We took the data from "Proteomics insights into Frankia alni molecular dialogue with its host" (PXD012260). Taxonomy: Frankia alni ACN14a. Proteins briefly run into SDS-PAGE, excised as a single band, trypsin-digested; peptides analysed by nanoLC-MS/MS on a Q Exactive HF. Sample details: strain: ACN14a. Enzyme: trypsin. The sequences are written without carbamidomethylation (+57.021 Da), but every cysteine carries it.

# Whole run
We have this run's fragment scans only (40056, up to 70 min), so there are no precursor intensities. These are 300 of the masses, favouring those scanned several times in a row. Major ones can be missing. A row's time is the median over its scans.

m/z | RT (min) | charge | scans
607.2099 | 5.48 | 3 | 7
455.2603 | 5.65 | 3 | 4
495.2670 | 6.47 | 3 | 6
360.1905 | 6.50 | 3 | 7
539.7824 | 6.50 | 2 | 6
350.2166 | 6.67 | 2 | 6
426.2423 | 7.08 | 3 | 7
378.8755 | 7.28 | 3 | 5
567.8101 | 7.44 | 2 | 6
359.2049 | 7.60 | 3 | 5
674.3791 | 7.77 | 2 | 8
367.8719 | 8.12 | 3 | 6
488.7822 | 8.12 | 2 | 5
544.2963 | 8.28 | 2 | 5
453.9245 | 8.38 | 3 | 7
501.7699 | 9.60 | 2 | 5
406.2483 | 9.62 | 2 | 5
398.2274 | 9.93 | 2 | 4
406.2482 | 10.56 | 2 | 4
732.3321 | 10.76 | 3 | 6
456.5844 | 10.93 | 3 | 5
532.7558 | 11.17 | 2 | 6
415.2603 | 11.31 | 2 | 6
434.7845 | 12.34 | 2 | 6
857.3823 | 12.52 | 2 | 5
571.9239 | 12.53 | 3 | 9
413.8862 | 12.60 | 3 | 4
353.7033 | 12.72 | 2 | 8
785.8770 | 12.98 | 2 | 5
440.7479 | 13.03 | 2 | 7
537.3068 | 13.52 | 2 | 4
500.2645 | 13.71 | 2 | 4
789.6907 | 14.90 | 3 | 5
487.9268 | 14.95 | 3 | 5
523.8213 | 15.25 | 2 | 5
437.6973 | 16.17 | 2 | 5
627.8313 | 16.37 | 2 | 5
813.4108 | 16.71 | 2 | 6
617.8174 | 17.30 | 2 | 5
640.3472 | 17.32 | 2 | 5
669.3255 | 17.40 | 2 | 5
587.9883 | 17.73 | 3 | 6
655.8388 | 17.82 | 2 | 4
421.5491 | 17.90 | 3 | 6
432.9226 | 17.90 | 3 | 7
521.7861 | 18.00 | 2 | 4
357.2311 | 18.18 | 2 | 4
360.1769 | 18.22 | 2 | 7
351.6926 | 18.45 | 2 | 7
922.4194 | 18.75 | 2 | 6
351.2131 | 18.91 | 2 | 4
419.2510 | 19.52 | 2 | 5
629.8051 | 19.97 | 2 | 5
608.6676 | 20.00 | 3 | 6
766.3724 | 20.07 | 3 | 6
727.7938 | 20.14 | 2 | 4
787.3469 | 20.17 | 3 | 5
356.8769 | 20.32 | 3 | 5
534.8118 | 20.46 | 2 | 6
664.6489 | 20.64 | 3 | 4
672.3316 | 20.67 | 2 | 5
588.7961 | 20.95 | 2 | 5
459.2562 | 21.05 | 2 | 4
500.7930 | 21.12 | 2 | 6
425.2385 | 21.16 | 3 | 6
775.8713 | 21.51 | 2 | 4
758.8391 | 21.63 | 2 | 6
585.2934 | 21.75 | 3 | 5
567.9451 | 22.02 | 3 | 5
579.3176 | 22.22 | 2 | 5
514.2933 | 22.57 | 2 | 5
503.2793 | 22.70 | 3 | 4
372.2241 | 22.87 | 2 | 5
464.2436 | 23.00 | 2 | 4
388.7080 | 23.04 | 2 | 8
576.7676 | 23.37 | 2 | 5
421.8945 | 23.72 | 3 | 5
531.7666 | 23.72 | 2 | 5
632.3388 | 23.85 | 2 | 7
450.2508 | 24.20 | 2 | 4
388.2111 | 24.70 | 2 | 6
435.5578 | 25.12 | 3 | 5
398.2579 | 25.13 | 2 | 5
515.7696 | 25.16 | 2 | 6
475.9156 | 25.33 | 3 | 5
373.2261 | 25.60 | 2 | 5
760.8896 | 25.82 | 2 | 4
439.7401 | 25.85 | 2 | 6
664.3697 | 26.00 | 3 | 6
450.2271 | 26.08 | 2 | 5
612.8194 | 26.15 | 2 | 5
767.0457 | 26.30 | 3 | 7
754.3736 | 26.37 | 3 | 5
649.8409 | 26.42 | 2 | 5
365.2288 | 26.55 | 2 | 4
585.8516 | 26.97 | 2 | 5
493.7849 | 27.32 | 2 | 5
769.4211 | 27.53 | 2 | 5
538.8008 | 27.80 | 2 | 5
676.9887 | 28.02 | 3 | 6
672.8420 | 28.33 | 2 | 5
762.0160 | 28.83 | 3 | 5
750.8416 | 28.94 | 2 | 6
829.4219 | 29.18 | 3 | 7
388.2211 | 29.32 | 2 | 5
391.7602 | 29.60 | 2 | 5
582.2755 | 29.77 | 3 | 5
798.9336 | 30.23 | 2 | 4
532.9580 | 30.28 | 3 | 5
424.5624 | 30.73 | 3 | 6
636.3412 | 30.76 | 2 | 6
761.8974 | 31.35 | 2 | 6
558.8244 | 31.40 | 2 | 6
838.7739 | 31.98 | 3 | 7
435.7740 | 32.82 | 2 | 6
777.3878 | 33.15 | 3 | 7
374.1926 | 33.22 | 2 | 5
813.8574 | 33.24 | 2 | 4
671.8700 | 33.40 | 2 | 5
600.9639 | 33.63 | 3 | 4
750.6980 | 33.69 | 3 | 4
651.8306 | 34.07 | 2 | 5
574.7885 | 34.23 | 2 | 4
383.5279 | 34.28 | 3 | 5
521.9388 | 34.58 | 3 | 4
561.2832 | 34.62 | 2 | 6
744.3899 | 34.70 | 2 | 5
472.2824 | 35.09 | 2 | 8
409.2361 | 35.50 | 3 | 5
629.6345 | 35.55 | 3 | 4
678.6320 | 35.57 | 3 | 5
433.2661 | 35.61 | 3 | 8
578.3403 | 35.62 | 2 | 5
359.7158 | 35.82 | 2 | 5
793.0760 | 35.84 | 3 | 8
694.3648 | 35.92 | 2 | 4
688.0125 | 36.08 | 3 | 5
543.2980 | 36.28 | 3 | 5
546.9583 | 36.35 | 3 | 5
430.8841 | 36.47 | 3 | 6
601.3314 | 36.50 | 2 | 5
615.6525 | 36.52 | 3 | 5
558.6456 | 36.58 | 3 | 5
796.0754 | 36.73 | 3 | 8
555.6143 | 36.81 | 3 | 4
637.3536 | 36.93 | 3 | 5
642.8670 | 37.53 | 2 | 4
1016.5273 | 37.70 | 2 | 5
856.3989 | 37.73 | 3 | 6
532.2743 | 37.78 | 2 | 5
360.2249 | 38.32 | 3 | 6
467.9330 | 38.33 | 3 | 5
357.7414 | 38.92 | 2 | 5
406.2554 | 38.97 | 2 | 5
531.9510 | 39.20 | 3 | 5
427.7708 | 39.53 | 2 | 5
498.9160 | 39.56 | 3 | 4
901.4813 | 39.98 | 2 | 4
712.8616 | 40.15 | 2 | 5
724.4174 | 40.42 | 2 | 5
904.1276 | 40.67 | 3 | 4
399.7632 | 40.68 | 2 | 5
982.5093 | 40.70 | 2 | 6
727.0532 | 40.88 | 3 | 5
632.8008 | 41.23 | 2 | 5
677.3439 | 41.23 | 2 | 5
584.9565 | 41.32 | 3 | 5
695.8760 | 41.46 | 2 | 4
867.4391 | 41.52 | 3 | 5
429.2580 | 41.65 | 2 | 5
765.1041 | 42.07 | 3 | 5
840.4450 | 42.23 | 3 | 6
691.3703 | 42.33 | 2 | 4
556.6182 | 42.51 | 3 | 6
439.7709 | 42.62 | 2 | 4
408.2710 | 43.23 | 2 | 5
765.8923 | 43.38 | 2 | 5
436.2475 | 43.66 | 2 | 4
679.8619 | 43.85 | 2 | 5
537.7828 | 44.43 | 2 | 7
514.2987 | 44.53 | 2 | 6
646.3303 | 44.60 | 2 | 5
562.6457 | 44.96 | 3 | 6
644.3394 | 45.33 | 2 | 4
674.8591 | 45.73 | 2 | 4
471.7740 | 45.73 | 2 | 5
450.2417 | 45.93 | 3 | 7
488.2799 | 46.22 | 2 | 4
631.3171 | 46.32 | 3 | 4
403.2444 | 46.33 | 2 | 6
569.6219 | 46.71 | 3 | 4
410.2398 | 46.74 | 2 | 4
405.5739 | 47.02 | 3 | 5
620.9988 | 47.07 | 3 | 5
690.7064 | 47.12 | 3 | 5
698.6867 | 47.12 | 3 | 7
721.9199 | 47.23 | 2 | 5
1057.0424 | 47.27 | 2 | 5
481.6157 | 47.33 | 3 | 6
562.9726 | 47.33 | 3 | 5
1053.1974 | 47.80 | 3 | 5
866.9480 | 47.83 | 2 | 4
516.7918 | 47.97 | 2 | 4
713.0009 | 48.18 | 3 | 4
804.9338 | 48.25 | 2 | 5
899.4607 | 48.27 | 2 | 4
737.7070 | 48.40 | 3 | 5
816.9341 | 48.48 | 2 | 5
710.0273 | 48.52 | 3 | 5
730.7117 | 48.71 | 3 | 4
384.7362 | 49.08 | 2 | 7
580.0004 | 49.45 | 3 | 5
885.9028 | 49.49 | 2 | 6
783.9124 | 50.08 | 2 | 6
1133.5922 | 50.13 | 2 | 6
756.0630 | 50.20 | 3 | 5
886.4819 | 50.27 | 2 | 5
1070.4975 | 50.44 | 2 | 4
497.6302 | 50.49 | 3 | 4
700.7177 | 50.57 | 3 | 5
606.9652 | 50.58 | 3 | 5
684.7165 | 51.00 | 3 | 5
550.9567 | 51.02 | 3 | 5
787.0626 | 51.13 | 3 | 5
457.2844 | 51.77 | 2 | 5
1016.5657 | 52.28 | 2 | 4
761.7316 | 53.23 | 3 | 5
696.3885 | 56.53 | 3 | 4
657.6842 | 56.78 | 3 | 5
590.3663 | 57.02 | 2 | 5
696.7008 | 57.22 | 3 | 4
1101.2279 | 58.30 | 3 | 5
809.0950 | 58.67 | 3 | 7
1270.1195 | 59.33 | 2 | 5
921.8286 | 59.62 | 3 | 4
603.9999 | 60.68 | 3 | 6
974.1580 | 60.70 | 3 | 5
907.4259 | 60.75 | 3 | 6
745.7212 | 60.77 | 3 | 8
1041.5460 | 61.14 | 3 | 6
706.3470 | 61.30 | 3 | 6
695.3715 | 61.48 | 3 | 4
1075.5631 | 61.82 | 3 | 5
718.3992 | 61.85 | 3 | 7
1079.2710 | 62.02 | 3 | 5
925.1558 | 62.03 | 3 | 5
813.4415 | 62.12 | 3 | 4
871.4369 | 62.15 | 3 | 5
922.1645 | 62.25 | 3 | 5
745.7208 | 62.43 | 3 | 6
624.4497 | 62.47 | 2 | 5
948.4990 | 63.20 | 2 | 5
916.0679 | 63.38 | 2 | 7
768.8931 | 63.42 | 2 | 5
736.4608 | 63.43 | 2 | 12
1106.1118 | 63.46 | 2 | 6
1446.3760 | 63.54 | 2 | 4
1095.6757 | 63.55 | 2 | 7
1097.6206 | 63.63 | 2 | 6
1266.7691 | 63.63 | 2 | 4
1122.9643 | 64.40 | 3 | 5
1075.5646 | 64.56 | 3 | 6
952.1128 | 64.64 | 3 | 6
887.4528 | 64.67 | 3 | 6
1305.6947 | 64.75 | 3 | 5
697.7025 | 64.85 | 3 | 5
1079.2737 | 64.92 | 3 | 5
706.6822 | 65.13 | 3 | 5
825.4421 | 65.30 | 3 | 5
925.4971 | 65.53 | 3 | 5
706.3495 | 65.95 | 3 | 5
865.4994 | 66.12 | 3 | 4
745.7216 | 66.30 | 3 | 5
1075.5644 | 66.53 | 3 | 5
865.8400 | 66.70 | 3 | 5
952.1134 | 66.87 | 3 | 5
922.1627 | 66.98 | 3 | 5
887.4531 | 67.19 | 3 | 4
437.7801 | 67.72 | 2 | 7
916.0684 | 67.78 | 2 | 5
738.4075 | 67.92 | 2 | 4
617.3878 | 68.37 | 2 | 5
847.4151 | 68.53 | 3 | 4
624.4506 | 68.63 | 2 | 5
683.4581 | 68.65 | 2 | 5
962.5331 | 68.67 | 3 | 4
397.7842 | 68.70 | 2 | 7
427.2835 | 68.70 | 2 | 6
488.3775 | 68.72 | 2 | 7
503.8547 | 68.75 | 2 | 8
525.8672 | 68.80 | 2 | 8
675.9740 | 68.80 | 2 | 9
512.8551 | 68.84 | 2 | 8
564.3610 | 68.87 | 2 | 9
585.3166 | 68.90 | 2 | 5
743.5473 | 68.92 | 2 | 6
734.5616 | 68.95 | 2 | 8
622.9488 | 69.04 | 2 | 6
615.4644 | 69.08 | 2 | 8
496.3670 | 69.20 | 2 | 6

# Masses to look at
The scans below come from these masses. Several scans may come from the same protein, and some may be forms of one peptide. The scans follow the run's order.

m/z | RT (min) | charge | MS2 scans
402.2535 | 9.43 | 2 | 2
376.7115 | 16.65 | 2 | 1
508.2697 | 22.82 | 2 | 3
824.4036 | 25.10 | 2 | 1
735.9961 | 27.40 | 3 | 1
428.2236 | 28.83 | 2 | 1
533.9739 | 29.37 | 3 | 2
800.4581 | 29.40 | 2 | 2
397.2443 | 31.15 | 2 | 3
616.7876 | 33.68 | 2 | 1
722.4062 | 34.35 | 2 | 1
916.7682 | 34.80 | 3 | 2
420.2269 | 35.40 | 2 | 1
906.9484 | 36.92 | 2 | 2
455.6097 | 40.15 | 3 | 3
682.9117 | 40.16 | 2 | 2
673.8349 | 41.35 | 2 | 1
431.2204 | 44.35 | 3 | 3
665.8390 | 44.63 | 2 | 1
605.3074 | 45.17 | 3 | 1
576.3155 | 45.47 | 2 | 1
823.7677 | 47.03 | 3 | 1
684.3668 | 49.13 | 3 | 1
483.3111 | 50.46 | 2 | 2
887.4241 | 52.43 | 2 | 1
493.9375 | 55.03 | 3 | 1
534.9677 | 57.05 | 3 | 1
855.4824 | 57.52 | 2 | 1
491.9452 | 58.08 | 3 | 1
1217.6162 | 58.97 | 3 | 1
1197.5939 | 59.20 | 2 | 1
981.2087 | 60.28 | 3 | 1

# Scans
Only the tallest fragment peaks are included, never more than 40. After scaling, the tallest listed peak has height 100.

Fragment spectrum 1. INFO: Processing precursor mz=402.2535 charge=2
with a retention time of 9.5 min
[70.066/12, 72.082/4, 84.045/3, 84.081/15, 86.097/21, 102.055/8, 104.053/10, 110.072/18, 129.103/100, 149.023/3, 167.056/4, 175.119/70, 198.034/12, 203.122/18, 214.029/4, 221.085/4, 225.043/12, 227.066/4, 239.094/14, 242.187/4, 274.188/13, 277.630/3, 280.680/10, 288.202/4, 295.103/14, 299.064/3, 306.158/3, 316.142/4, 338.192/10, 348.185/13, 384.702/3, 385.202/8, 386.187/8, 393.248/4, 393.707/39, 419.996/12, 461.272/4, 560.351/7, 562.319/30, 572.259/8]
Possible identities:
1. LKTLSGGK [90%]
Source protein: Polyribonucleotide nucleotidyltransferase (pnp, Q0RDT1)
Labelled peaks: immonium K-NH3 84.08; immonium L/I 86.10; y_1-H2O 129.10; b_2 242.19; y_4 348.19; prec-H2O++ 393.25; y_5 461.27; y_6 562.32

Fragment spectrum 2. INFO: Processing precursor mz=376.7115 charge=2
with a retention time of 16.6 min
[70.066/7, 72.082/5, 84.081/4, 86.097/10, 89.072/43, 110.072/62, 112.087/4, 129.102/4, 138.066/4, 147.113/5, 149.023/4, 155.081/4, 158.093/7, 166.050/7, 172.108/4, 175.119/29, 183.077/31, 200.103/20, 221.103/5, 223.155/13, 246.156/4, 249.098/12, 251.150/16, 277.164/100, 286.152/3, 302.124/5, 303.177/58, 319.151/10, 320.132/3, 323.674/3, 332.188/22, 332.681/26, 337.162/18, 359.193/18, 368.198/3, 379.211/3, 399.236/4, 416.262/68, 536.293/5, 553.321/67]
Possible identities: not identified

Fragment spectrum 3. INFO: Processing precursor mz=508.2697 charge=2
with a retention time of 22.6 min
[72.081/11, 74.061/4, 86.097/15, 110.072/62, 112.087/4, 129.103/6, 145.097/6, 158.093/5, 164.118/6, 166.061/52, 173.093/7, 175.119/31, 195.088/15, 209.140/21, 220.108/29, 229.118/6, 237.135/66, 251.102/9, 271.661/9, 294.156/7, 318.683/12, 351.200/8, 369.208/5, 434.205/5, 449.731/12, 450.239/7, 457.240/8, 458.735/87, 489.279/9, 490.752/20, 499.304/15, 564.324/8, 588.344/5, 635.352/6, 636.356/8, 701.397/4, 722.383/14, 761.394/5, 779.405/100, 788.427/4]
Possible identities:
1. VHGSALFER [99%]
Source protein: Polyribonucleotide nucleotidyltransferase (pnp, Q0RDT1)
Labelled peaks: immonium V 72.08; immonium L/I 86.10; immonium H 110.07; immonium R-NH3 112.09; y_1-NH3 158.09; y_1 175.12; int. HG 195.09; a_2 209.14; b_2 237.14; b_3 294.16; y_3-NH3 434.21; y_8-H2O++ 449.73; y_8++ 458.74; y_5 635.35; y_6 722.38; y_7-H2O 761.39; y_7 779.41

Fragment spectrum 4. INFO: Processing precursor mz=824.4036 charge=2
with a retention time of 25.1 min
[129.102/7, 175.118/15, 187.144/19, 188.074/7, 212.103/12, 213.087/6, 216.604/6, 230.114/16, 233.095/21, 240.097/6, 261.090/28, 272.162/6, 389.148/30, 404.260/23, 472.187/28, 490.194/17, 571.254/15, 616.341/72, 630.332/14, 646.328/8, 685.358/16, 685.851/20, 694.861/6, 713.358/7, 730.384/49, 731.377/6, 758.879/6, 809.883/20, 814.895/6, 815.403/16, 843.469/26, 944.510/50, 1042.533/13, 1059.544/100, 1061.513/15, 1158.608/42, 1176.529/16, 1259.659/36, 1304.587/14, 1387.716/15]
Possible identities:
1. MEQTVDTLNPDRTK [99%]
Source protein: Polyribonucleotide nucleotidyltransferase (pnp, Q0RDT1)
Labelled peaks: y_1-H2O 129.10; int. NP 212.10; int. PD 213.09; int. QT 230.11; a_2 233.10; b_2 261.09; b_3 389.15; y_3 404.26; b_4-H2O 472.19; b_4 490.19; b_5-H2O 571.25; y_5 616.34; y_11++ 630.33; y_12-H2O++ 685.36; y_12-NH3++ 685.85; y_6-NH3 713.36; y_6 730.38; y_13++ 758.88; prec-H2O++ 815.40; y_7 843.47; y_8 944.51; y_9 1059.54; y_10 1158.61; y_11 1259.66; y_12 1387.72

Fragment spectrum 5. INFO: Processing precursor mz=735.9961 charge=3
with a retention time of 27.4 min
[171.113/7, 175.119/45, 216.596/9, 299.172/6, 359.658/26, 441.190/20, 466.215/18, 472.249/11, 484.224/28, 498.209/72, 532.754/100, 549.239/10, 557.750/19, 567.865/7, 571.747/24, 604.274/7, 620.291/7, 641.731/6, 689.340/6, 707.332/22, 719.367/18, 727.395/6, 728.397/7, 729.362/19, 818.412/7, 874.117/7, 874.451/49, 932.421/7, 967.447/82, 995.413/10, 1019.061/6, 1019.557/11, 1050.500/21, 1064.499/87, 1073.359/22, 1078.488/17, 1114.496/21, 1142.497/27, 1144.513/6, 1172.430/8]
Possible identities:
1. RYM[+15.9949]HNYNFPPYSTGETGR [99%]
Source protein: Polyribonucleotide nucleotidyltransferase (pnp, Q0RDT1)
Labelled peaks: y_1 175.12; b_5++ 359.66; b_6++ 441.19; y_9++ 484.22; b_7++ 498.21; y_10++ 532.75; b_8++ 571.75; b_4 604.27; y_6 620.29; y_7 707.33; y_9 967.45; b_7 995.41; y_10 1064.50; b_8-CH4SO 1078.49; b_8 1142.50

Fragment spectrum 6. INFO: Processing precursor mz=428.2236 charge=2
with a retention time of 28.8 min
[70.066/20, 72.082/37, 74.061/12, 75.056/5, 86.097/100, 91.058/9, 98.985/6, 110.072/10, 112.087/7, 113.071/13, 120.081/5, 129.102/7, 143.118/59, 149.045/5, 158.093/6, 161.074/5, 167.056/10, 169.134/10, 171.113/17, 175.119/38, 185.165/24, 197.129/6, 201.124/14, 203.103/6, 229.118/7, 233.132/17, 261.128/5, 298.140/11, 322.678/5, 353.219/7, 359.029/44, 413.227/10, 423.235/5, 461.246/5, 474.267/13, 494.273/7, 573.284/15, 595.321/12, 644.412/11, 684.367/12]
Possible identities:
1. M[+15.9949]LTAFTR [98%]
Source protein: Protein translocase subunit SecY (secY, Q0RRQ1)
Labelled peaks: immonium T 74.06; immonium L/I 86.10; immonium R-NH3 112.09; immonium F 120.08; y_1-NH3 158.09; y_1 175.12; b_2-CH4SO 197.13; a_2 233.13; b_2 261.13; y_3 423.24; y_4 494.27; y_5 595.32

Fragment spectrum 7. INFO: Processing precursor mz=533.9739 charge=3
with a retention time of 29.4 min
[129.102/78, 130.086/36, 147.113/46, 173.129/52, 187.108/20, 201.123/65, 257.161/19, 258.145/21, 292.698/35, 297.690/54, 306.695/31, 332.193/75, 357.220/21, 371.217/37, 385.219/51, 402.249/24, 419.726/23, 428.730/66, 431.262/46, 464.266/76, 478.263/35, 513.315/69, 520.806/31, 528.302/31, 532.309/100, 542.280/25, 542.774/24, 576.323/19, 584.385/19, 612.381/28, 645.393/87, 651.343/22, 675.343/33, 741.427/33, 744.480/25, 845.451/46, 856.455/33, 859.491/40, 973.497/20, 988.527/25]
Possible identities:
1. RVEKVEDVLTVGQK [99%]
Source protein: Polyribonucleotide nucleotidyltransferase (pnp, Q0RDT1)
Labelled peaks: y_1-H2O 129.10; y_1-NH3 130.09; y_1 147.11; int. TV-CO 173.13; int. TV 201.12; b_4++ 257.16; y_2-NH3 258.15; b_5-H2O++ 297.69; b_5++ 306.70; y_3 332.19; b_6++ 371.22; b_3 385.22; b_7-H2O++ 419.73; b_7++ 428.73; y_4 431.26; b_8++ 478.26; b_4 513.32; prec-NH3+++ 528.30; y_5 532.31; b_10-H2O++ 576.32; a_5 584.39; b_5 612.38; y_6 645.39; b_6 741.43; b_7 856.46; y_8 859.49; y_9 988.53

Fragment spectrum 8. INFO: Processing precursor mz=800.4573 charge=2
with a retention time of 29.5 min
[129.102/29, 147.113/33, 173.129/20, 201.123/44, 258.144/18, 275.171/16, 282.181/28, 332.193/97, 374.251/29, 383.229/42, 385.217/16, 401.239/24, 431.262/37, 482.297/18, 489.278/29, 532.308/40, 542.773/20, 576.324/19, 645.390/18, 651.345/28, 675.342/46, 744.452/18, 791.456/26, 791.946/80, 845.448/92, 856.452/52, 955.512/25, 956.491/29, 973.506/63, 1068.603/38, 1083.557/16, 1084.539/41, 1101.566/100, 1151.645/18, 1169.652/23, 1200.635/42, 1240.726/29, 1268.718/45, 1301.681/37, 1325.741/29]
Same neutral mass as scan 7, in a different charge state and at about the same time. The peaks in common include that scan's b_3, b_7, y_1, y_3, y_4, y_5 and y_6.
Possible identities:
1. RVEKVEDVLTVGQK [99%]
Source protein: Polyribonucleotide nucleotidyltransferase (pnp, Q0RDT1)
Labelled peaks: y_1-H2O 129.10; y_1 147.11; y_2-NH3 258.14; y_2 275.17; y_3 332.19; b_3 385.22; y_4 431.26; y_5 532.31; b_10-H2O++ 576.32; y_6 645.39; prec-H2O++ 791.46; prec-NH3++ 791.95; b_7 856.45; b_8 955.51; b_9 1068.60; b_10-H2O 1151.65; b_10 1169.65; a_11 1240.73; b_11 1268.72; b_12 1325.74
Probably mixed in: LSVTVQQGIADDKAR, charge 2, m/z 800.93; its peaks: b_2 201.12; y_3 374.25; b_4 401.24; y_4 489.28; y_6 675.34; y_8 845.45; y_9 973.51; y_10 1101.57; y_11 1200.64; y_12 1301.68

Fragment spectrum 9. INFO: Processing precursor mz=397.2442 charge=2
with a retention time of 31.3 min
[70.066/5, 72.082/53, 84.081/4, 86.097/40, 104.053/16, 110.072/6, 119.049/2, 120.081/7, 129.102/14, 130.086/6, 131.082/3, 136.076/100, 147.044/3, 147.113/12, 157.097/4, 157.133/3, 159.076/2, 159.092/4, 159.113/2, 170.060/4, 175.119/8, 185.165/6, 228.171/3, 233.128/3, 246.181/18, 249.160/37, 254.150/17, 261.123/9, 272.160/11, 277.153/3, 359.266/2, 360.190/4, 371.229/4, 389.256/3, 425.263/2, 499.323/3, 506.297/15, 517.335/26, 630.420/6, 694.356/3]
Possible identities:
1. YLGTIVK [99%]
Source protein: Polyribonucleotide nucleotidyltransferase (pnp, Q0RDT1)
Labelled peaks: immonium V 72.08; immonium K-NH3 84.08; immonium L/I 86.10; y_1-H2O 129.10; y_1-NH3 130.09; int. GT-CO 131.08; immonium Y 136.08; y_1 147.11; int. GT 159.08; y_2-H2O 228.17; y_2 246.18; a_2 249.16; int. LGT-H2O 254.15; int. LGT 272.16; b_2 277.15; y_3 359.27; int. GTIV 371.23; y_5-H2O 499.32; y_5 517.34; y_6 630.42

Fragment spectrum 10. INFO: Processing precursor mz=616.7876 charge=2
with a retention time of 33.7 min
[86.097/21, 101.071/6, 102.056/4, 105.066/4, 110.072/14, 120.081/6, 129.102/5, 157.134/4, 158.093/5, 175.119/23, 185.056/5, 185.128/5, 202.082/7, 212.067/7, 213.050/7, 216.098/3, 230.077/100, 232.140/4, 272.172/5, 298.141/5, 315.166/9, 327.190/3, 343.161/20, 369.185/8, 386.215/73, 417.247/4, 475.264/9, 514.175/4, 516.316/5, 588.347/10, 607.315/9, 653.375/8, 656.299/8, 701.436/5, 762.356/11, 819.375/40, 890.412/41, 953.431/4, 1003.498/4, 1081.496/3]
Possible identities:
1. DNIAGFGGDPNR [99%]
Source protein: Carboxylic ester hydrolase (FRAAL0320, Q0RTV2)
Labelled peaks: immonium L/I 86.10; immonium F 120.08; int. IA-CO 157.13; y_1-NH3 158.09; y_1 175.12; int. IA 185.13; a_2 202.08; b_2-H2O 212.07; b_2-NH3 213.05; b_2 230.08; a_3 315.17; b_3 343.16; y_3-NH3 369.19; y_3 386.22; y_7 762.36; y_8 819.38; y_9 890.41; y_10 1003.50
Probably mixed in: SAERPDPAEQLHVLER, charge 3, m/z 616.32; its peaks: y_3 417.25; y_4 516.32; y_5 653.38; b_6 656.30; b_9 953.43; b_10 1081.50

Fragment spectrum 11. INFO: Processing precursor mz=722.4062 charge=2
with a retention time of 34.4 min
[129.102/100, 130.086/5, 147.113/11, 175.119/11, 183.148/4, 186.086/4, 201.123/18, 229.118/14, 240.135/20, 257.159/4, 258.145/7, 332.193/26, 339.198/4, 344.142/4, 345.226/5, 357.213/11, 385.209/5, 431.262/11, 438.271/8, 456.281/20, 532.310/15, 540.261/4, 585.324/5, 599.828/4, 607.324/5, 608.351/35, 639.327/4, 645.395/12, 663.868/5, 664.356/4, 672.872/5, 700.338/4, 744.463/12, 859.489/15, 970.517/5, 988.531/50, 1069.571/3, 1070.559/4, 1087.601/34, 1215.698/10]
Relative to scan 7, the neutral mass is about 156.10 Da lighter. Shared peaks include scan 7's y_1, y_3, y_4, y_5, y_6, y_8 and y_9. Moved by the same mass: scan 7's b_3 to 229.12 (b_2 here), b_4 to 357.21 (b_3 here), b_5 to 456.28 (b_4 here), b_6 to 585.32 (b_5 here).
Possible identities:
1. VEKVEDVLTVGQK [99%]
Source protein: Polyribonucleotide nucleotidyltransferase (pnp, Q0RDT1)
Labelled peaks: y_1-H2O 129.10; y_1-NH3 130.09; y_1 147.11; int. GQ 186.09; a_2 201.12; b_2 229.12; y_2-H2O 257.16; y_2-NH3 258.15; y_3 332.19; b_3 357.21; y_4 431.26; b_4-H2O 438.27; b_4 456.28; y_5 532.31; b_5 585.32; y_11++ 608.35; y_6 645.40; y_12-H2O++ 663.87; y_12-NH3++ 664.36; y_12++ 672.87; y_7 744.46; y_8 859.49; y_9-H2O 970.52; y_9 988.53; y_10 1087.60; y_11 1215.70

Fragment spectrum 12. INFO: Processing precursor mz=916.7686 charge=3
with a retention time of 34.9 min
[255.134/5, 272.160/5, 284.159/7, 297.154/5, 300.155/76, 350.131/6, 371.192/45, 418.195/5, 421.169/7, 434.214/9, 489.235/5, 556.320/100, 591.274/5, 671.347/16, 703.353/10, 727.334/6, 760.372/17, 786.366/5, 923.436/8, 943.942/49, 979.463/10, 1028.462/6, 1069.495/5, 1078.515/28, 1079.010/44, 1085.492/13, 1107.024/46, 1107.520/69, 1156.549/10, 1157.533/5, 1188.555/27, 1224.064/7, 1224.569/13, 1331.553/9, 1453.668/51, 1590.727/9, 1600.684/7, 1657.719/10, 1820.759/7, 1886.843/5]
Possible identities:
1. DALAYGPTAPQAHPAEAGGGGADDPAAAAR at M+2 [90%]
Source protein: Carboxylic ester hydrolase (FRAAL0320, Q0RTV2)
Labelled peaks: a_3 272.16; int. APQ 297.15; b_3 300.16; b_4 371.19; int. PQAH 434.21; y_6 556.32; b_6 591.27; y_7 671.35; y_17++ 727.33; y_8 786.37; y_21++ 943.94; y_22++ 979.46; y_12 1028.46; y_24-H2O++ 1069.50; y_24++ 1078.52; y_24++ 13C 1079.01; y_13 1085.49; y_25++ 1107.02; y_25++ 13C 1107.52; b_12 1156.55; y_26++ 1188.56; y_27++ 1224.06; y_27++ 13C 1224.57; y_17 1453.67; b_16 1590.73; y_21 1886.84

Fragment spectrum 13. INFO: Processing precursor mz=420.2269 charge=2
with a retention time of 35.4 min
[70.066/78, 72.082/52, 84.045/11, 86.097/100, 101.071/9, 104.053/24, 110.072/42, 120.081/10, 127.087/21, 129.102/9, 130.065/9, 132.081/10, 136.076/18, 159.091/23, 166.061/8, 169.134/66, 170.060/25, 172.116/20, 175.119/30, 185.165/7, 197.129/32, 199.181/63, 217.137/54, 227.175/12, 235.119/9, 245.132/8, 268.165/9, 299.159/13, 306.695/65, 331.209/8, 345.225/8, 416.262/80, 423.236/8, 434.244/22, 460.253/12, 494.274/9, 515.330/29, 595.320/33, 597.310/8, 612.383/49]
Compared with scan 6, the neutral mass is about 15.99 Da lighter. The peaks in common include scan 6's y_1, y_3, y_4 and y_5. Shifted by that mass: that scan's b_2 to 245.13.
Possible identities:
1. MLTAFTR [98%]
Source protein: Protein translocase subunit SecY (secY, Q0RRQ1)
Labelled peaks: immonium L/I 86.10; immonium M 104.05; immonium F 120.08; y_1 175.12; a_2 217.14; b_2 245.13; y_3 423.24; y_4 494.27; y_5 595.32
Probably mixed in: LIPVAVAR, charge 2, m/z 419.78; its peaks: b_2 227.18; y_3 345.23; y_4 416.26; y_5 515.33; y_6 612.38

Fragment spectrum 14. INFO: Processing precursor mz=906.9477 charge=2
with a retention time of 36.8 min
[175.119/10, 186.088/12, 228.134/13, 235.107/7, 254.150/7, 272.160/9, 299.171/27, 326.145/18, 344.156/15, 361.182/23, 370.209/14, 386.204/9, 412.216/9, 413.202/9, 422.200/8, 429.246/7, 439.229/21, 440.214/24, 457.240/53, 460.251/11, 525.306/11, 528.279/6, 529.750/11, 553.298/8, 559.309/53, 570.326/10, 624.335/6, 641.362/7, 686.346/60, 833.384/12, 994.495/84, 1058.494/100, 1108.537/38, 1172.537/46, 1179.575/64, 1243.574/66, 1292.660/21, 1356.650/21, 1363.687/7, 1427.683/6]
Possible identities:
1. SAINAIANPQM[+15.9949]PEVGER [99%]
Source protein: Polyribonucleotide nucleotidyltransferase (pnp, Q0RDT1)
Labelled peaks: y_1 175.12; int. NA 186.09; int. IN 228.13; b_3-H2O 254.15; b_3 272.16; int. AIN 299.17; y_3-NH3 344.16; y_3 361.18; int. AINA 370.21; b_4 386.20; a_5 429.25; b_5-H2O 439.23; b_5-NH3 440.21; b_5 457.24; y_4 460.25; y_9++ 529.75; b_6-NH3 553.30; b_6 570.33; b_7-NH3 624.34; b_7 641.36; y_6 686.35; y_7 833.38; y_9-CH4SO 994.50; y_9 1058.49; y_10-CH4SO 1108.54; y_10 1172.54; y_11-CH4SO 1179.58; y_11 1243.57; y_12-CH4SO 1292.66; y_12 1356.65; y_13-CH4SO 1363.69; y_13 1427.68

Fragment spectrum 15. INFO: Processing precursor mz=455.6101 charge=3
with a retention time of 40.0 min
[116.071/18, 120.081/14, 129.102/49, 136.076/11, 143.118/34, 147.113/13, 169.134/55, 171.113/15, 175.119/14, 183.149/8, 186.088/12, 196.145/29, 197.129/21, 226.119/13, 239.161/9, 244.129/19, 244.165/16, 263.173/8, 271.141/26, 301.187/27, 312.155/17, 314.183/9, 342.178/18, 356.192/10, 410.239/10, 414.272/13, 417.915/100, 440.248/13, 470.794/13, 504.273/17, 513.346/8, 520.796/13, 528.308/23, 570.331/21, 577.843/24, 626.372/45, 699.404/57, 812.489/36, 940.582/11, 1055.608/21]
Possible identities:
1. IPVDKIGEVIGPK [99%]
Source protein: Polyribonucleotide nucleotidyltransferase (pnp, Q0RDT1)
Labelled peaks: y_1-H2O 129.10; y_1 147.11; a_2 183.15; y_2 244.17; y_3 301.19; int. PVD 312.16; y_4 414.27; y_12+++ 417.92; int. PVDK 440.25; y_9++ 470.79; y_10++ 528.31; y_11++ 577.84; y_12++ 626.37; y_7 699.40; y_8 812.49; y_9 940.58; y_10 1055.61

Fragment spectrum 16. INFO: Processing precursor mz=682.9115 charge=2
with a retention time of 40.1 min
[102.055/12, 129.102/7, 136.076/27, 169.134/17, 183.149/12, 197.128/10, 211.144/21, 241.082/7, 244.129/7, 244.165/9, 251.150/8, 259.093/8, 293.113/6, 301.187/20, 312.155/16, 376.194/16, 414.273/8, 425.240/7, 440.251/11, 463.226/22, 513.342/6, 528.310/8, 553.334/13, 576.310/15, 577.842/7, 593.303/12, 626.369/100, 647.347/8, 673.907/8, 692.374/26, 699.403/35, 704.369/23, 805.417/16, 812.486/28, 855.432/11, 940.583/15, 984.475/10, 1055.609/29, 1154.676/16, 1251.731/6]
The same neutral mass as scan 15, in a different charge state and at about the same time. Shared peaks include that scan's y_4, y_7, y_8, y_9, y_10, y_10++, y_11++ and y_12++.
Possible identities:
1. IPVDKIGEVIGPK [99%]
Source protein: Polyribonucleotide nucleotidyltransferase (pnp, Q0RDT1)
Labelled peaks: immonium E 102.06; y_1-H2O 129.10; int. PV-CO 169.13; a_2 183.15; int. PV 197.13; b_2 211.14; int. DK 244.13; y_2 244.17; y_3 301.19; int. PVD 312.16; y_4 414.27; b_4 425.24; int. PVDK 440.25; y_5 513.34; y_10++ 528.31; b_5 553.33; y_11++ 577.84; y_12++ 626.37; prec-H2O++ 673.91; y_7 699.40; y_8 812.49; y_9 940.58; y_10 1055.61; y_11 1154.68; y_12 1251.73
Probably mixed in: HLVENVYEEETGALSGSGR, charge 3, m/z 683.00; its peaks: b_2 251.15; y_4 376.19; y_5 463.23; y_6 576.31; b_5 593.30; y_7 647.35; b_6 692.37; y_8 704.37; y_9 805.42; b_7 855.43; b_8 984.48

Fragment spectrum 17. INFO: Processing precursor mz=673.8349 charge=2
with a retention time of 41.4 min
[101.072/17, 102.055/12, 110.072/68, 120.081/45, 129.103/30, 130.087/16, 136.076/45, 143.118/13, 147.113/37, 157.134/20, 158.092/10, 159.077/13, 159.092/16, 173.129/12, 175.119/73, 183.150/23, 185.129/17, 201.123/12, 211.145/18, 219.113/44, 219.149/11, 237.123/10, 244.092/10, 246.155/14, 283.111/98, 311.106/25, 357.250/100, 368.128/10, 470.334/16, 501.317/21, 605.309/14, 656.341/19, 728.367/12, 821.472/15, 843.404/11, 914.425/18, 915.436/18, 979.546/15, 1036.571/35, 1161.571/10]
Possible identities:
1. M[+15.9949]YGGTSTYLPIK [99%]
Source protein: Protein translocase subunit SecY (secY, Q0RRQ1)
Labelled peaks: y_1-H2O 129.10; y_1-NH3 130.09; immonium Y 136.08; y_1 147.11; int. GT 159.08; int. LP-CO 183.15; int. LP 211.15; a_2 283.11; b_2 311.11; y_3 357.25; b_3 368.13; y_4 470.33; y_7 821.47; y_9 979.55; y_10 1036.57

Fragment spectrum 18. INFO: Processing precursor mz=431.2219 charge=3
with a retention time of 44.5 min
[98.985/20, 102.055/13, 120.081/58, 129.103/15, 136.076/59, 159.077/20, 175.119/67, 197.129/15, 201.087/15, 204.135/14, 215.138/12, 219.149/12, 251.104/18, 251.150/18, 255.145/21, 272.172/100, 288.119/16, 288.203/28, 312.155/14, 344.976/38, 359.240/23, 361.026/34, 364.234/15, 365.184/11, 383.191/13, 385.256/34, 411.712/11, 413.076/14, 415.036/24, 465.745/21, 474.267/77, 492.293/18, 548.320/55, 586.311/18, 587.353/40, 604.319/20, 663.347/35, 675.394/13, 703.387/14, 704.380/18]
Possible identities:
1. ELSAEVDYIPR [99%]
Source protein: Polyribonucleotide nucleotidyltransferase (pnp, Q0RDT1)
Labelled peaks: a_1 102.06; immonium Y 136.08; y_1 175.12; a_2 215.14; y_2-NH3 255.15; y_2 272.17; int. SAE 288.12; b_3-H2O 312.16; b_4-H2O 383.19; y_3 385.26; y_4 548.32; y_5 663.35

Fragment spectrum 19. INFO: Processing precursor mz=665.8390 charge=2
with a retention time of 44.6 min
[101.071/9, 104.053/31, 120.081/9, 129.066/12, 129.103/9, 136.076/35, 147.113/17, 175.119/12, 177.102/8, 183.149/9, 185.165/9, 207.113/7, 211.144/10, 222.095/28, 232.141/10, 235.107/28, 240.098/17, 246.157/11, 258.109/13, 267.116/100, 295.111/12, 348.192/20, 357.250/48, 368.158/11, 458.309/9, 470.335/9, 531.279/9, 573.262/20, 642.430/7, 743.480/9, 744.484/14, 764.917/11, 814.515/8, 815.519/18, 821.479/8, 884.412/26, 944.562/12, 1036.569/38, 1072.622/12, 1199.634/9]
Against scan 17, the neutral mass is about 15.99 Da lighter. The peaks in common include that scan's y_1, y_3, y_4, y_7 and y_10. Shifted by that mass: scan 17's b_2 to 295.11.
Possible identities:
1. MYGGTSTYLPIK [99%]
Source protein: Protein translocase subunit SecY (secY, Q0RRQ1)
Labelled peaks: immonium M 104.05; y_1-H2O 129.10; immonium Y 136.08; y_1 147.11; int. LP-CO 183.15; int. LP 211.14; a_2 267.12; b_2 295.11; y_3 357.25; y_4 470.34; y_7 821.48; y_10 1036.57; y_11 1199.63
Probably mixed in: EQQEATAILLGR, charge 2, m/z 664.86; its peaks: y_1 175.12; y_2 232.14; b_2 258.11; y_4 458.31; y_6 642.43; y_7 743.48; y_8 814.52

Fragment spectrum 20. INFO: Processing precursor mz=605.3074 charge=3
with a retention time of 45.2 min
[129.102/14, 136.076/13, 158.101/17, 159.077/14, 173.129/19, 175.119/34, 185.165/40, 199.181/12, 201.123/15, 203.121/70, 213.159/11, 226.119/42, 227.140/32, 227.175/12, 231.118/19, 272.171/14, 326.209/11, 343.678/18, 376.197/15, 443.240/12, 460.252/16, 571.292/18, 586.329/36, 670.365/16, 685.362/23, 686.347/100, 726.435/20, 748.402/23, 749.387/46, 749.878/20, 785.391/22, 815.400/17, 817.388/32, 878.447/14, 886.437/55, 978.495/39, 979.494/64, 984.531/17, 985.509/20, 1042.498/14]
Possible identities:
1. SAINAIANPQM[+15.9949]PEVGER at M+1 [40%]
2. SAINAIANP[+15.9949]QMPEVGER at M+1 [5%]
These differ only in where the modification sits.
Source protein: Polyribonucleotide nucleotidyltransferase (pnp, Q0RDT1), if the peptide is right
Labelled peaks (first sequence): b_2 159.08; y_1 175.12; y_6++ 343.68; y_4 460.25; y_6 686.35

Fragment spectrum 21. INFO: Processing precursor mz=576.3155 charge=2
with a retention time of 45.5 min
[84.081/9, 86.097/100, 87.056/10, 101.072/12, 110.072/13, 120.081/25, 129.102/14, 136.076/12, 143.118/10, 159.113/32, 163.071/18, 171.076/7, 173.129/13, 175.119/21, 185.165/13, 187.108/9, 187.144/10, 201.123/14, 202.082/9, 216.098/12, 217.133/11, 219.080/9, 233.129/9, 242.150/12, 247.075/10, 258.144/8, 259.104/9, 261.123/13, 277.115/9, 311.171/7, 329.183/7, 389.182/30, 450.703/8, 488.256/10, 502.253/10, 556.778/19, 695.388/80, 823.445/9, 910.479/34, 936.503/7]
Possible identities:
1. AGISQPYLFR [90%]
Source protein: TetR-family transcriptional regulator (FRAAL2092, Q0RNZ4)
Labelled peaks: immonium L/I 86.10; a_2 101.07; immonium F 120.08; immonium Y 136.08; int. IS-CO 173.13; y_1 175.12; int. IS 201.12; int. SQ 216.10; int. PY-CO 233.13; b_3 242.15; int. GIS 258.14; int. PY 261.12; b_4-H2O 311.17; b_4 329.18; int. QPY 389.18; y_5 695.39; y_6 823.45; y_7 910.48

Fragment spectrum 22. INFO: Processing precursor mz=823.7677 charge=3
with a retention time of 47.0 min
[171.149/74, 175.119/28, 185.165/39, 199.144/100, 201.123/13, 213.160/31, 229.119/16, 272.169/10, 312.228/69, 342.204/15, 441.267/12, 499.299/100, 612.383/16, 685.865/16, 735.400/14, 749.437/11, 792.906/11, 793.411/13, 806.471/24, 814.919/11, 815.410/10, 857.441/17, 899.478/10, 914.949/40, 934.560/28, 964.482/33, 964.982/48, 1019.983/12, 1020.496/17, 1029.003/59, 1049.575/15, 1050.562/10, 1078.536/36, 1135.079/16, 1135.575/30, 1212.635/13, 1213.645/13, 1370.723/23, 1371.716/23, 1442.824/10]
Possible identities: no peptide assigned
Several fragments fit a peptide of similar m/z: VVLVEVDEDVSAYDKGHIPGAVR, charge 3, m/z 823.10; its peaks: y_1 175.12; b_2 199.14; b_3 312.23; y_5 499.30; y_6 612.38; y_7 749.44; y_9 934.56; y_13 1370.72

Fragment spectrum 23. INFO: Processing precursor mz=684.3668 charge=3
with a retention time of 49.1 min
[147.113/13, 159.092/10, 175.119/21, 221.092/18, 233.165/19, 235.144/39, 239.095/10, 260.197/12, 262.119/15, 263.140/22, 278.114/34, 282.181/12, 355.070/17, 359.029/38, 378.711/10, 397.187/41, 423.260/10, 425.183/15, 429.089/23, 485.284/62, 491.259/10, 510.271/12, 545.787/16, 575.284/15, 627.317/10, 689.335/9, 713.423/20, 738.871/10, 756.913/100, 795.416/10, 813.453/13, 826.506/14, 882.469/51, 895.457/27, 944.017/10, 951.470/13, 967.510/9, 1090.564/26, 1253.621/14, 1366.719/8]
Possible identities:
1. YGGFIPGIRPGNPTAEYLK at M+1 [90%]
Source protein: Protein translocase subunit SecY (secY, Q0RRQ1)
Labelled peaks: y_1 147.11; b_2 221.09; y_2 260.20; int. GGF 262.12; b_3 278.11; a_4 397.19; y_3 423.26; b_4 425.18; y_14++ 756.91; y_15++ 813.45; y_18++ 944.02

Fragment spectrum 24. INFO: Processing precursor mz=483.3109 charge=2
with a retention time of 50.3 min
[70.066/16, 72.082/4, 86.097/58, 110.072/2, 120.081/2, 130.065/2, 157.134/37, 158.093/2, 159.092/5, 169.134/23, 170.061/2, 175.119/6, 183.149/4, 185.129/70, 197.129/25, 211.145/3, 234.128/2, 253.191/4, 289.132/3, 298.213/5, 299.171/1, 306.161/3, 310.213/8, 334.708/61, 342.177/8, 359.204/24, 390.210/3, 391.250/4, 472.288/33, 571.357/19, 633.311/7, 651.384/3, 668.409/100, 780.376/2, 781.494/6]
Possible identities:
1. ALLPVLPSR [99%]
Source protein: Polyribonucleotide nucleotidyltransferase (pnp, Q0RDT1)
Labelled peaks: immonium P 70.07; immonium V 72.08; immonium L/I 86.10; a_2 157.13; y_1-NH3 158.09; int. PV-CO 169.13; y_1 175.12; int. LP-CO 183.15; b_2 185.13; int. PV 197.13; int. LP 211.15; b_3 298.21; int. LPV 310.21; y_6++ 334.71; y_3-NH3 342.18; y_3 359.20; y_7++ 391.25; y_4 472.29; y_5 571.36; y_6-NH3 651.38; y_6 668.41; y_7 781.49

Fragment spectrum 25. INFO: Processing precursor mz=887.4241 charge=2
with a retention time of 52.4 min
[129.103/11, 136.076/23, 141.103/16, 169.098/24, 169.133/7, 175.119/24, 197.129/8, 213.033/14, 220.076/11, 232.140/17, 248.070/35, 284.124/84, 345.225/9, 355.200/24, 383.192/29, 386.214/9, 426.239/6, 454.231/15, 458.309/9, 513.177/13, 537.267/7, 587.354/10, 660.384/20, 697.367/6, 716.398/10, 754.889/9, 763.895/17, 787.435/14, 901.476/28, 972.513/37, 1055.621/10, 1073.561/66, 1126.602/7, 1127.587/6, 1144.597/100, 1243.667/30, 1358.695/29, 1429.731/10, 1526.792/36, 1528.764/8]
Possible identities:
1. SCPADVATANAEELLGR [99%]
Source protein: Carboxylic ester hydrolase (FRAAL0320, Q0RTV2)
Labelled peaks: int. PA-CO 141.10; int. PA 169.10; y_1 175.12; a_2 220.08; y_2 232.14; b_2 248.07; int. PAD 284.12; y_3 345.23; int. PADV 383.19; int. PADVA 454.23; y_4 458.31; b_5-H2O 513.18; y_5 587.35; y_6 716.40; y_15-H2O++ 754.89; y_15++ 763.90; y_7 787.44; y_8 901.48; y_9 972.51; y_10 1073.56; y_11 1144.60; y_12 1243.67; y_13 1358.70; y_14 1429.73; y_15 1526.79

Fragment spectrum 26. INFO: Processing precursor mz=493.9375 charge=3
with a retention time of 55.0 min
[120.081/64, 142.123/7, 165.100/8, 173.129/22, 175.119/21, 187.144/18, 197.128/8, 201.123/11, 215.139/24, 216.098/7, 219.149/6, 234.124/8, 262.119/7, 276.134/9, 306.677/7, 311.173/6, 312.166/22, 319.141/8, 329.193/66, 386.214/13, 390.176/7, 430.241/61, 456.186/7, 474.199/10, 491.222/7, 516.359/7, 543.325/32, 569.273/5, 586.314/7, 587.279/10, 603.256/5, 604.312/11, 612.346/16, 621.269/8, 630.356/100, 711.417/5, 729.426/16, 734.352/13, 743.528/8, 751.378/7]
Possible identities:
1. ITNFGAFVSLTPGR [99%]
Source protein: Polyribonucleotide nucleotidyltransferase (pnp, Q0RDT1)
Labelled peaks: immonium F 120.08; y_3++ 165.10; int. SL-CO 173.13; y_1 175.12; a_2 187.14; b_2-H2O 197.13; int. SL 201.12; b_2 215.14; int. TN 216.10; int. NF-CO 234.12; int. NF 262.12; int. FGA 276.13; y_6-H2O++ 306.68; b_3-H2O 311.17; y_3-NH3 312.17; int. NFG 319.14; y_3 329.19; int. NFGA 390.18; y_4 430.24; y_5 543.33; b_6-NH3 587.28; b_6 604.31; y_6-H2O 612.35; y_6 630.36; y_7-H2O 711.42; y_7 729.43; b_7-NH3 734.35; b_7 751.38

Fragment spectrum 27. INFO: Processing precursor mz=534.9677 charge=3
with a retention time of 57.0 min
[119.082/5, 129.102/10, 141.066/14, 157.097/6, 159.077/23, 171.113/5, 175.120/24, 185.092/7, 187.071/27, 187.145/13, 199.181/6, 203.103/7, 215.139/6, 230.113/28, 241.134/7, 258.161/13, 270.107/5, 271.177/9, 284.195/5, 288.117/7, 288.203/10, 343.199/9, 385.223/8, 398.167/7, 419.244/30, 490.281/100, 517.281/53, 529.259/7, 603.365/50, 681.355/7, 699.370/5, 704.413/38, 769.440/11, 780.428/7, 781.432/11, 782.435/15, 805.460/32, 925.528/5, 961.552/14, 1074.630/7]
Possible identities:
1. GETQILGVTTLAMLR [99%]
Source protein: Polyribonucleotide nucleotidyltransferase (pnp, Q0RDT1)
Labelled peaks: int. GV-CO 129.10; int. GV 157.10; a_2 159.08; int. LG 171.11; y_1 175.12; int. TT-H2O 185.09; b_2 187.07; int. TL-CO 187.15; int. TT 203.10; int. TL 215.14; int. TQ 230.11; b_3-H2O 270.11; y_2-NH3 271.18; int. ILG 284.20; b_3 288.12; y_2 288.20; int. TQI 343.20; b_4-H2O 398.17; y_3 419.24; y_4 490.28; b_5 529.26; y_5 603.37; b_7-H2O 681.36; b_7 699.37; y_6 704.41; b_8-H2O 780.43; y_7 805.46; y_9 961.55; y_10 1074.63

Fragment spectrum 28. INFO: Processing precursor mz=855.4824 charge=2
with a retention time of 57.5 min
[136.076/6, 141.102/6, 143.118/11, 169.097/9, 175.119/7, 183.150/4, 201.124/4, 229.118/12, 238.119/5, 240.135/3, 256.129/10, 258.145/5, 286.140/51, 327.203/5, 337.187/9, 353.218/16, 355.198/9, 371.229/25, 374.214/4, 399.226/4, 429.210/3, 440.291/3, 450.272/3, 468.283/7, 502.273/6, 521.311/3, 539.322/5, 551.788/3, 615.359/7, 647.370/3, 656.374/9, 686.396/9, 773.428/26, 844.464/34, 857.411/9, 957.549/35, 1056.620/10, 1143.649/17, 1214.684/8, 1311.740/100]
Possible identities:
1. LDGIPASVLASALQQAR [99%]
Source protein: Polyribonucleotide nucleotidyltransferase (pnp, Q0RDT1)
Labelled peaks: int. PA-CO 141.10; int. PA 169.10; y_1 175.12; a_2 201.12; b_2 229.12; int. PAS-H2O 238.12; int. PAS 256.13; a_3 258.15; b_3 286.14; int. PASV 355.20; a_4 371.23; y_3 374.21; b_4 399.23; int. PASVL 468.28; y_4 502.27; int. PASVLA 539.32; y_5 615.36; y_13-H2O++ 647.37; y_13++ 656.37; y_6 686.40; y_7 773.43; y_8 844.46; y_9 957.55; y_10 1056.62; y_11 1143.65; y_12 1214.68; y_13 1311.74

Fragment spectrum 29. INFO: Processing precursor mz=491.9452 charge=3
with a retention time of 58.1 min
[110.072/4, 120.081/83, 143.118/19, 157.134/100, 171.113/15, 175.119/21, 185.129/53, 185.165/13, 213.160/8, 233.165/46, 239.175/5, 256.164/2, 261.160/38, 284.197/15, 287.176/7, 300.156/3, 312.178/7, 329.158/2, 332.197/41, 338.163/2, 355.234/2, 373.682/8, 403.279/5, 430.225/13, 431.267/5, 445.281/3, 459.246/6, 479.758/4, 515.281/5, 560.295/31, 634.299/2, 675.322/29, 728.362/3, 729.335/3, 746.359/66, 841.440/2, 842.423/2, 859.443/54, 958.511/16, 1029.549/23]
Possible identities:
1. ALFLAVIADTFHR [99%]
Source protein: TetR-family transcriptional regulator (FRAAL2092, Q0RNZ4)
Labelled peaks: immonium H 110.07; immonium F 120.08; int. AV-CO 143.12; a_2 157.13; int. AV 171.11; y_1 175.12; b_2 185.13; int. VI-CO 185.17; int. VI 213.16; int. LF-CO 233.17; int. LF 261.16; int. LAV 284.20; int. IAD 300.16; y_2 312.18; y_5-H2O++ 329.16; b_3 332.20; y_5++ 338.16; int. AVIA 355.23; y_6++ 373.68; y_7++ 430.23; int. FLAV 431.27; b_4 445.28; y_3 459.25; y_8++ 479.76; y_9++ 515.28; y_4 560.30; y_5 675.32; y_6-NH3 729.34; y_6 746.36; y_7-H2O 841.44; y_7-NH3 842.42; y_7 859.44; y_8 958.51; y_9 1029.55

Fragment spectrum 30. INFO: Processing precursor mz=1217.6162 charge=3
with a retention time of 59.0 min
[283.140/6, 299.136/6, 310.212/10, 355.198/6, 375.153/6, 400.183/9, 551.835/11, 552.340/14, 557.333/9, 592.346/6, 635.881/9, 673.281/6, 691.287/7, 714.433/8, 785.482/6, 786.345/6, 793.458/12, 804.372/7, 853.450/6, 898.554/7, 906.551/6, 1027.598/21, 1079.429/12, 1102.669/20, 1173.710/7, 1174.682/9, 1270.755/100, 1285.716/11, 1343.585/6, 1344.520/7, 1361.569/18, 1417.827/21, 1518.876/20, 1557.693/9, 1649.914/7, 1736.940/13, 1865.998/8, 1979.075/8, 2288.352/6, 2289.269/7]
Possible identities: no reliable match
Several fragments fit a peptide of similar m/z: NTTTGDTLCDPNAPVILESMTFPAPVIHVAIEPK, charge 3, m/z 1216.95; its peaks: y_5 557.33; b_7 691.29; y_7 793.46; b_8 804.37; b_10 1079.43; y_10 1102.67; y_12 1270.76; b_13 1361.57; y_13 1417.83; y_14 1518.88; b_15 1557.69; y_15 1649.91; y_16 1736.94; y_18 1979.08

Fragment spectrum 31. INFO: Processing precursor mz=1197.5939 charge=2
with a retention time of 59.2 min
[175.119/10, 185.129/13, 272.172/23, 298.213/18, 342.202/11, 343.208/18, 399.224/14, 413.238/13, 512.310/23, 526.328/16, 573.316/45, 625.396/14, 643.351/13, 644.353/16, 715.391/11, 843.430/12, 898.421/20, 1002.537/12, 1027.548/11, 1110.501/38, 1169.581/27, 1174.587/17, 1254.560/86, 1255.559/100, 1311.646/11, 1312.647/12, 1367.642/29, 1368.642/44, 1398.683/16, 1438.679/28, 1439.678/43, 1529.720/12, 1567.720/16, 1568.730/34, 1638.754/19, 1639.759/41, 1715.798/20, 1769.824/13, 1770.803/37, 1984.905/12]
Possible identities:
1. LAILDVMAEAIGSPDEMSAHAPR [99%]
Source protein: Polyribonucleotide nucleotidyltransferase (pnp, Q0RDT1)
Labelled peaks: y_1 175.12; b_2 185.13; y_2 272.17; b_3 298.21; int. ILD 342.20; y_3 343.21; int. AILD 413.24; b_5 526.33; b_6 625.40; y_8 898.42; b_10 1027.55; y_10 1110.50; y_12 1254.56; y_12 13C 1255.56; y_13 1367.64; y_13 13C 1368.64; y_14 1438.68; y_14 13C 1439.68; y_15 1567.72; y_16 1638.75

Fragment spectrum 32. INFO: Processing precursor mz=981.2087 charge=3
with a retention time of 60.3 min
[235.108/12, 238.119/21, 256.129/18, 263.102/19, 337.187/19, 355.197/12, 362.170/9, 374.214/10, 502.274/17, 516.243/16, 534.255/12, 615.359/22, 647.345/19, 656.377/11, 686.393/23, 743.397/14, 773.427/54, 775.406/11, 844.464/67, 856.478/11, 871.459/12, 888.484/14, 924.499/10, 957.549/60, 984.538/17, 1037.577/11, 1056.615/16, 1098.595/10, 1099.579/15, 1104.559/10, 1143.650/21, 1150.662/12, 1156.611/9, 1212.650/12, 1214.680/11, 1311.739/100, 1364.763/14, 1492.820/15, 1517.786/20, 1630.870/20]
Compared with scan 28, this peptide measures about 1231.65 Da heavier. Recurring here: scan 28's y_7, y_8, y_9, y_10, y_11, y_12, y_13 and y_13++. Shifted by that mass: scan 28's b_3 to 1517.79 (b_14 here), b_4 to 1630.87 (b_15 here).
Possible identities:
1. DFVTALQLDTKLDGIPASVLASALQQAR [99%]
Source protein: Polyribonucleotide nucleotidyltransferase (pnp, Q0RDT1)
Labelled peaks: a_2 235.11; int. PAS-H2O 238.12; int. PAS 256.13; b_2 263.10; int. PASV 355.20; b_3 362.17; y_3 374.21; y_4 502.27; b_5-H2O 516.24; b_5 534.26; y_5 615.36; b_6 647.35; y_13++ 656.38; y_6 686.39; y_7 773.43; b_7 775.41; y_8 844.46; b_8-NH3 871.46; b_8 888.48; y_9 957.55; y_10 1056.62; b_10 1104.56; y_11 1143.65; y_12 1214.68; y_13 1311.74; b_14 1517.79; b_15 1630.87

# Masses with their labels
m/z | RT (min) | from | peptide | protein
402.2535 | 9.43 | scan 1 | LKTLSGGK | pnp
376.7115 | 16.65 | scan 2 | unlabelled | -
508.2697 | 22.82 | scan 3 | VHGSALFER | pnp
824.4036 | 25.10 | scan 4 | MEQTVDTLNPDRTK | pnp
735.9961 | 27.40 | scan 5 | RYM[+15.9949]HNYNFPPYSTGETGR | pnp
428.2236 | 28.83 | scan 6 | M[+15.9949]LTAFTR | secY
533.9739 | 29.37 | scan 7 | RVEKVEDVLTVGQK | pnp
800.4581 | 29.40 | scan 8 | RVEKVEDVLTVGQK | pnp
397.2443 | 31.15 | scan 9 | YLGTIVK | pnp
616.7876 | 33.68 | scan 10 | DNIAGFGGDPNR | Carboxylic ester hydrolase (Q0RTV2)
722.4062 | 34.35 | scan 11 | VEKVEDVLTVGQK | pnp
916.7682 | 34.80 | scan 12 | DALAYGPTAPQAHPAEAGGGGADDPAAAAR at M+2 | Carboxylic ester hydrolase (Q0RTV2)
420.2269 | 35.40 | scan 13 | MLTAFTR | secY
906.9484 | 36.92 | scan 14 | SAINAIANPQM[+15.9949]PEVGER | pnp
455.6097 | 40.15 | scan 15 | IPVDKIGEVIGPK | pnp
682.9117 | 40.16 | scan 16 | IPVDKIGEVIGPK | pnp
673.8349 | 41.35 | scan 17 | M[+15.9949]YGGTSTYLPIK | secY
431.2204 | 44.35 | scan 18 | ELSAEVDYIPR | pnp
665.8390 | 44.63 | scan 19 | MYGGTSTYLPIK | secY
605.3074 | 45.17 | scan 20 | SAINAIANPQM[+15.9949]PEVGER at M+1 (only a guess) | pnp, if the peptide is right
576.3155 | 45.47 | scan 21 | AGISQPYLFR | TetR-family transcriptional regulator (Q0RNZ4)
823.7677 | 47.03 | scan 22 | unlabelled | -
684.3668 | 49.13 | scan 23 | YGGFIPGIRPGNPTAEYLK at M+1 | secY
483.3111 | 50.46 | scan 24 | ALLPVLPSR | pnp
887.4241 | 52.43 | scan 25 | SCPADVATANAEELLGR | Carboxylic ester hydrolase (Q0RTV2)
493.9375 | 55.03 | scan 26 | ITNFGAFVSLTPGR | pnp
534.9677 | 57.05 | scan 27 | GETQILGVTTLAMLR | pnp
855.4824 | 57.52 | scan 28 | LDGIPASVLASALQQAR | pnp
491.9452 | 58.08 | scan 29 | ALFLAVIADTFHR | TetR-family transcriptional regulator (Q0RNZ4)
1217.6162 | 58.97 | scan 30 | unlabelled | -
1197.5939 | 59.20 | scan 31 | LAILDVMAEAIGSPDEMSAHAPR | pnp
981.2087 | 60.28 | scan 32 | DFVTALQLDTKLDGIPASVLASALQQAR | pnp

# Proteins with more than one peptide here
- Scans 1, 3, 4, 5, 7, 8, 9, 11, 14, 15, 16, 18, 24, 26, 27, 28, 31 and 32: 16 peptides of Polyribonucleotide nucleotidyltransferase (pnp, Q0RDT1). These scans cover residues 350-416, 434-442, 524-551, 555-577, 583-595, 633-670 and 679-700 of its 729 residues. Scan 20 may belong here too.
- Scans 6, 13, 17, 19 and 23: 3 peptides of Protein translocase subunit SecY (secY, Q0RRQ1). These scans cover residues 1-7, 254-265 and 344-362 of its 430 residues.
- Scans 10, 12 and 25: 3 peptides of Carboxylic ester hydrolase (FRAAL0320, Q0RTV2). These scans cover residues 33-62, 177-188 and 227-243 of its 511 residues.
- Scans 21 and 29: 2 peptides of TetR-family transcriptional regulator (FRAAL2092, Q0RNZ4). These scans cover residues 67-76 and 83-95 of its 233 residues.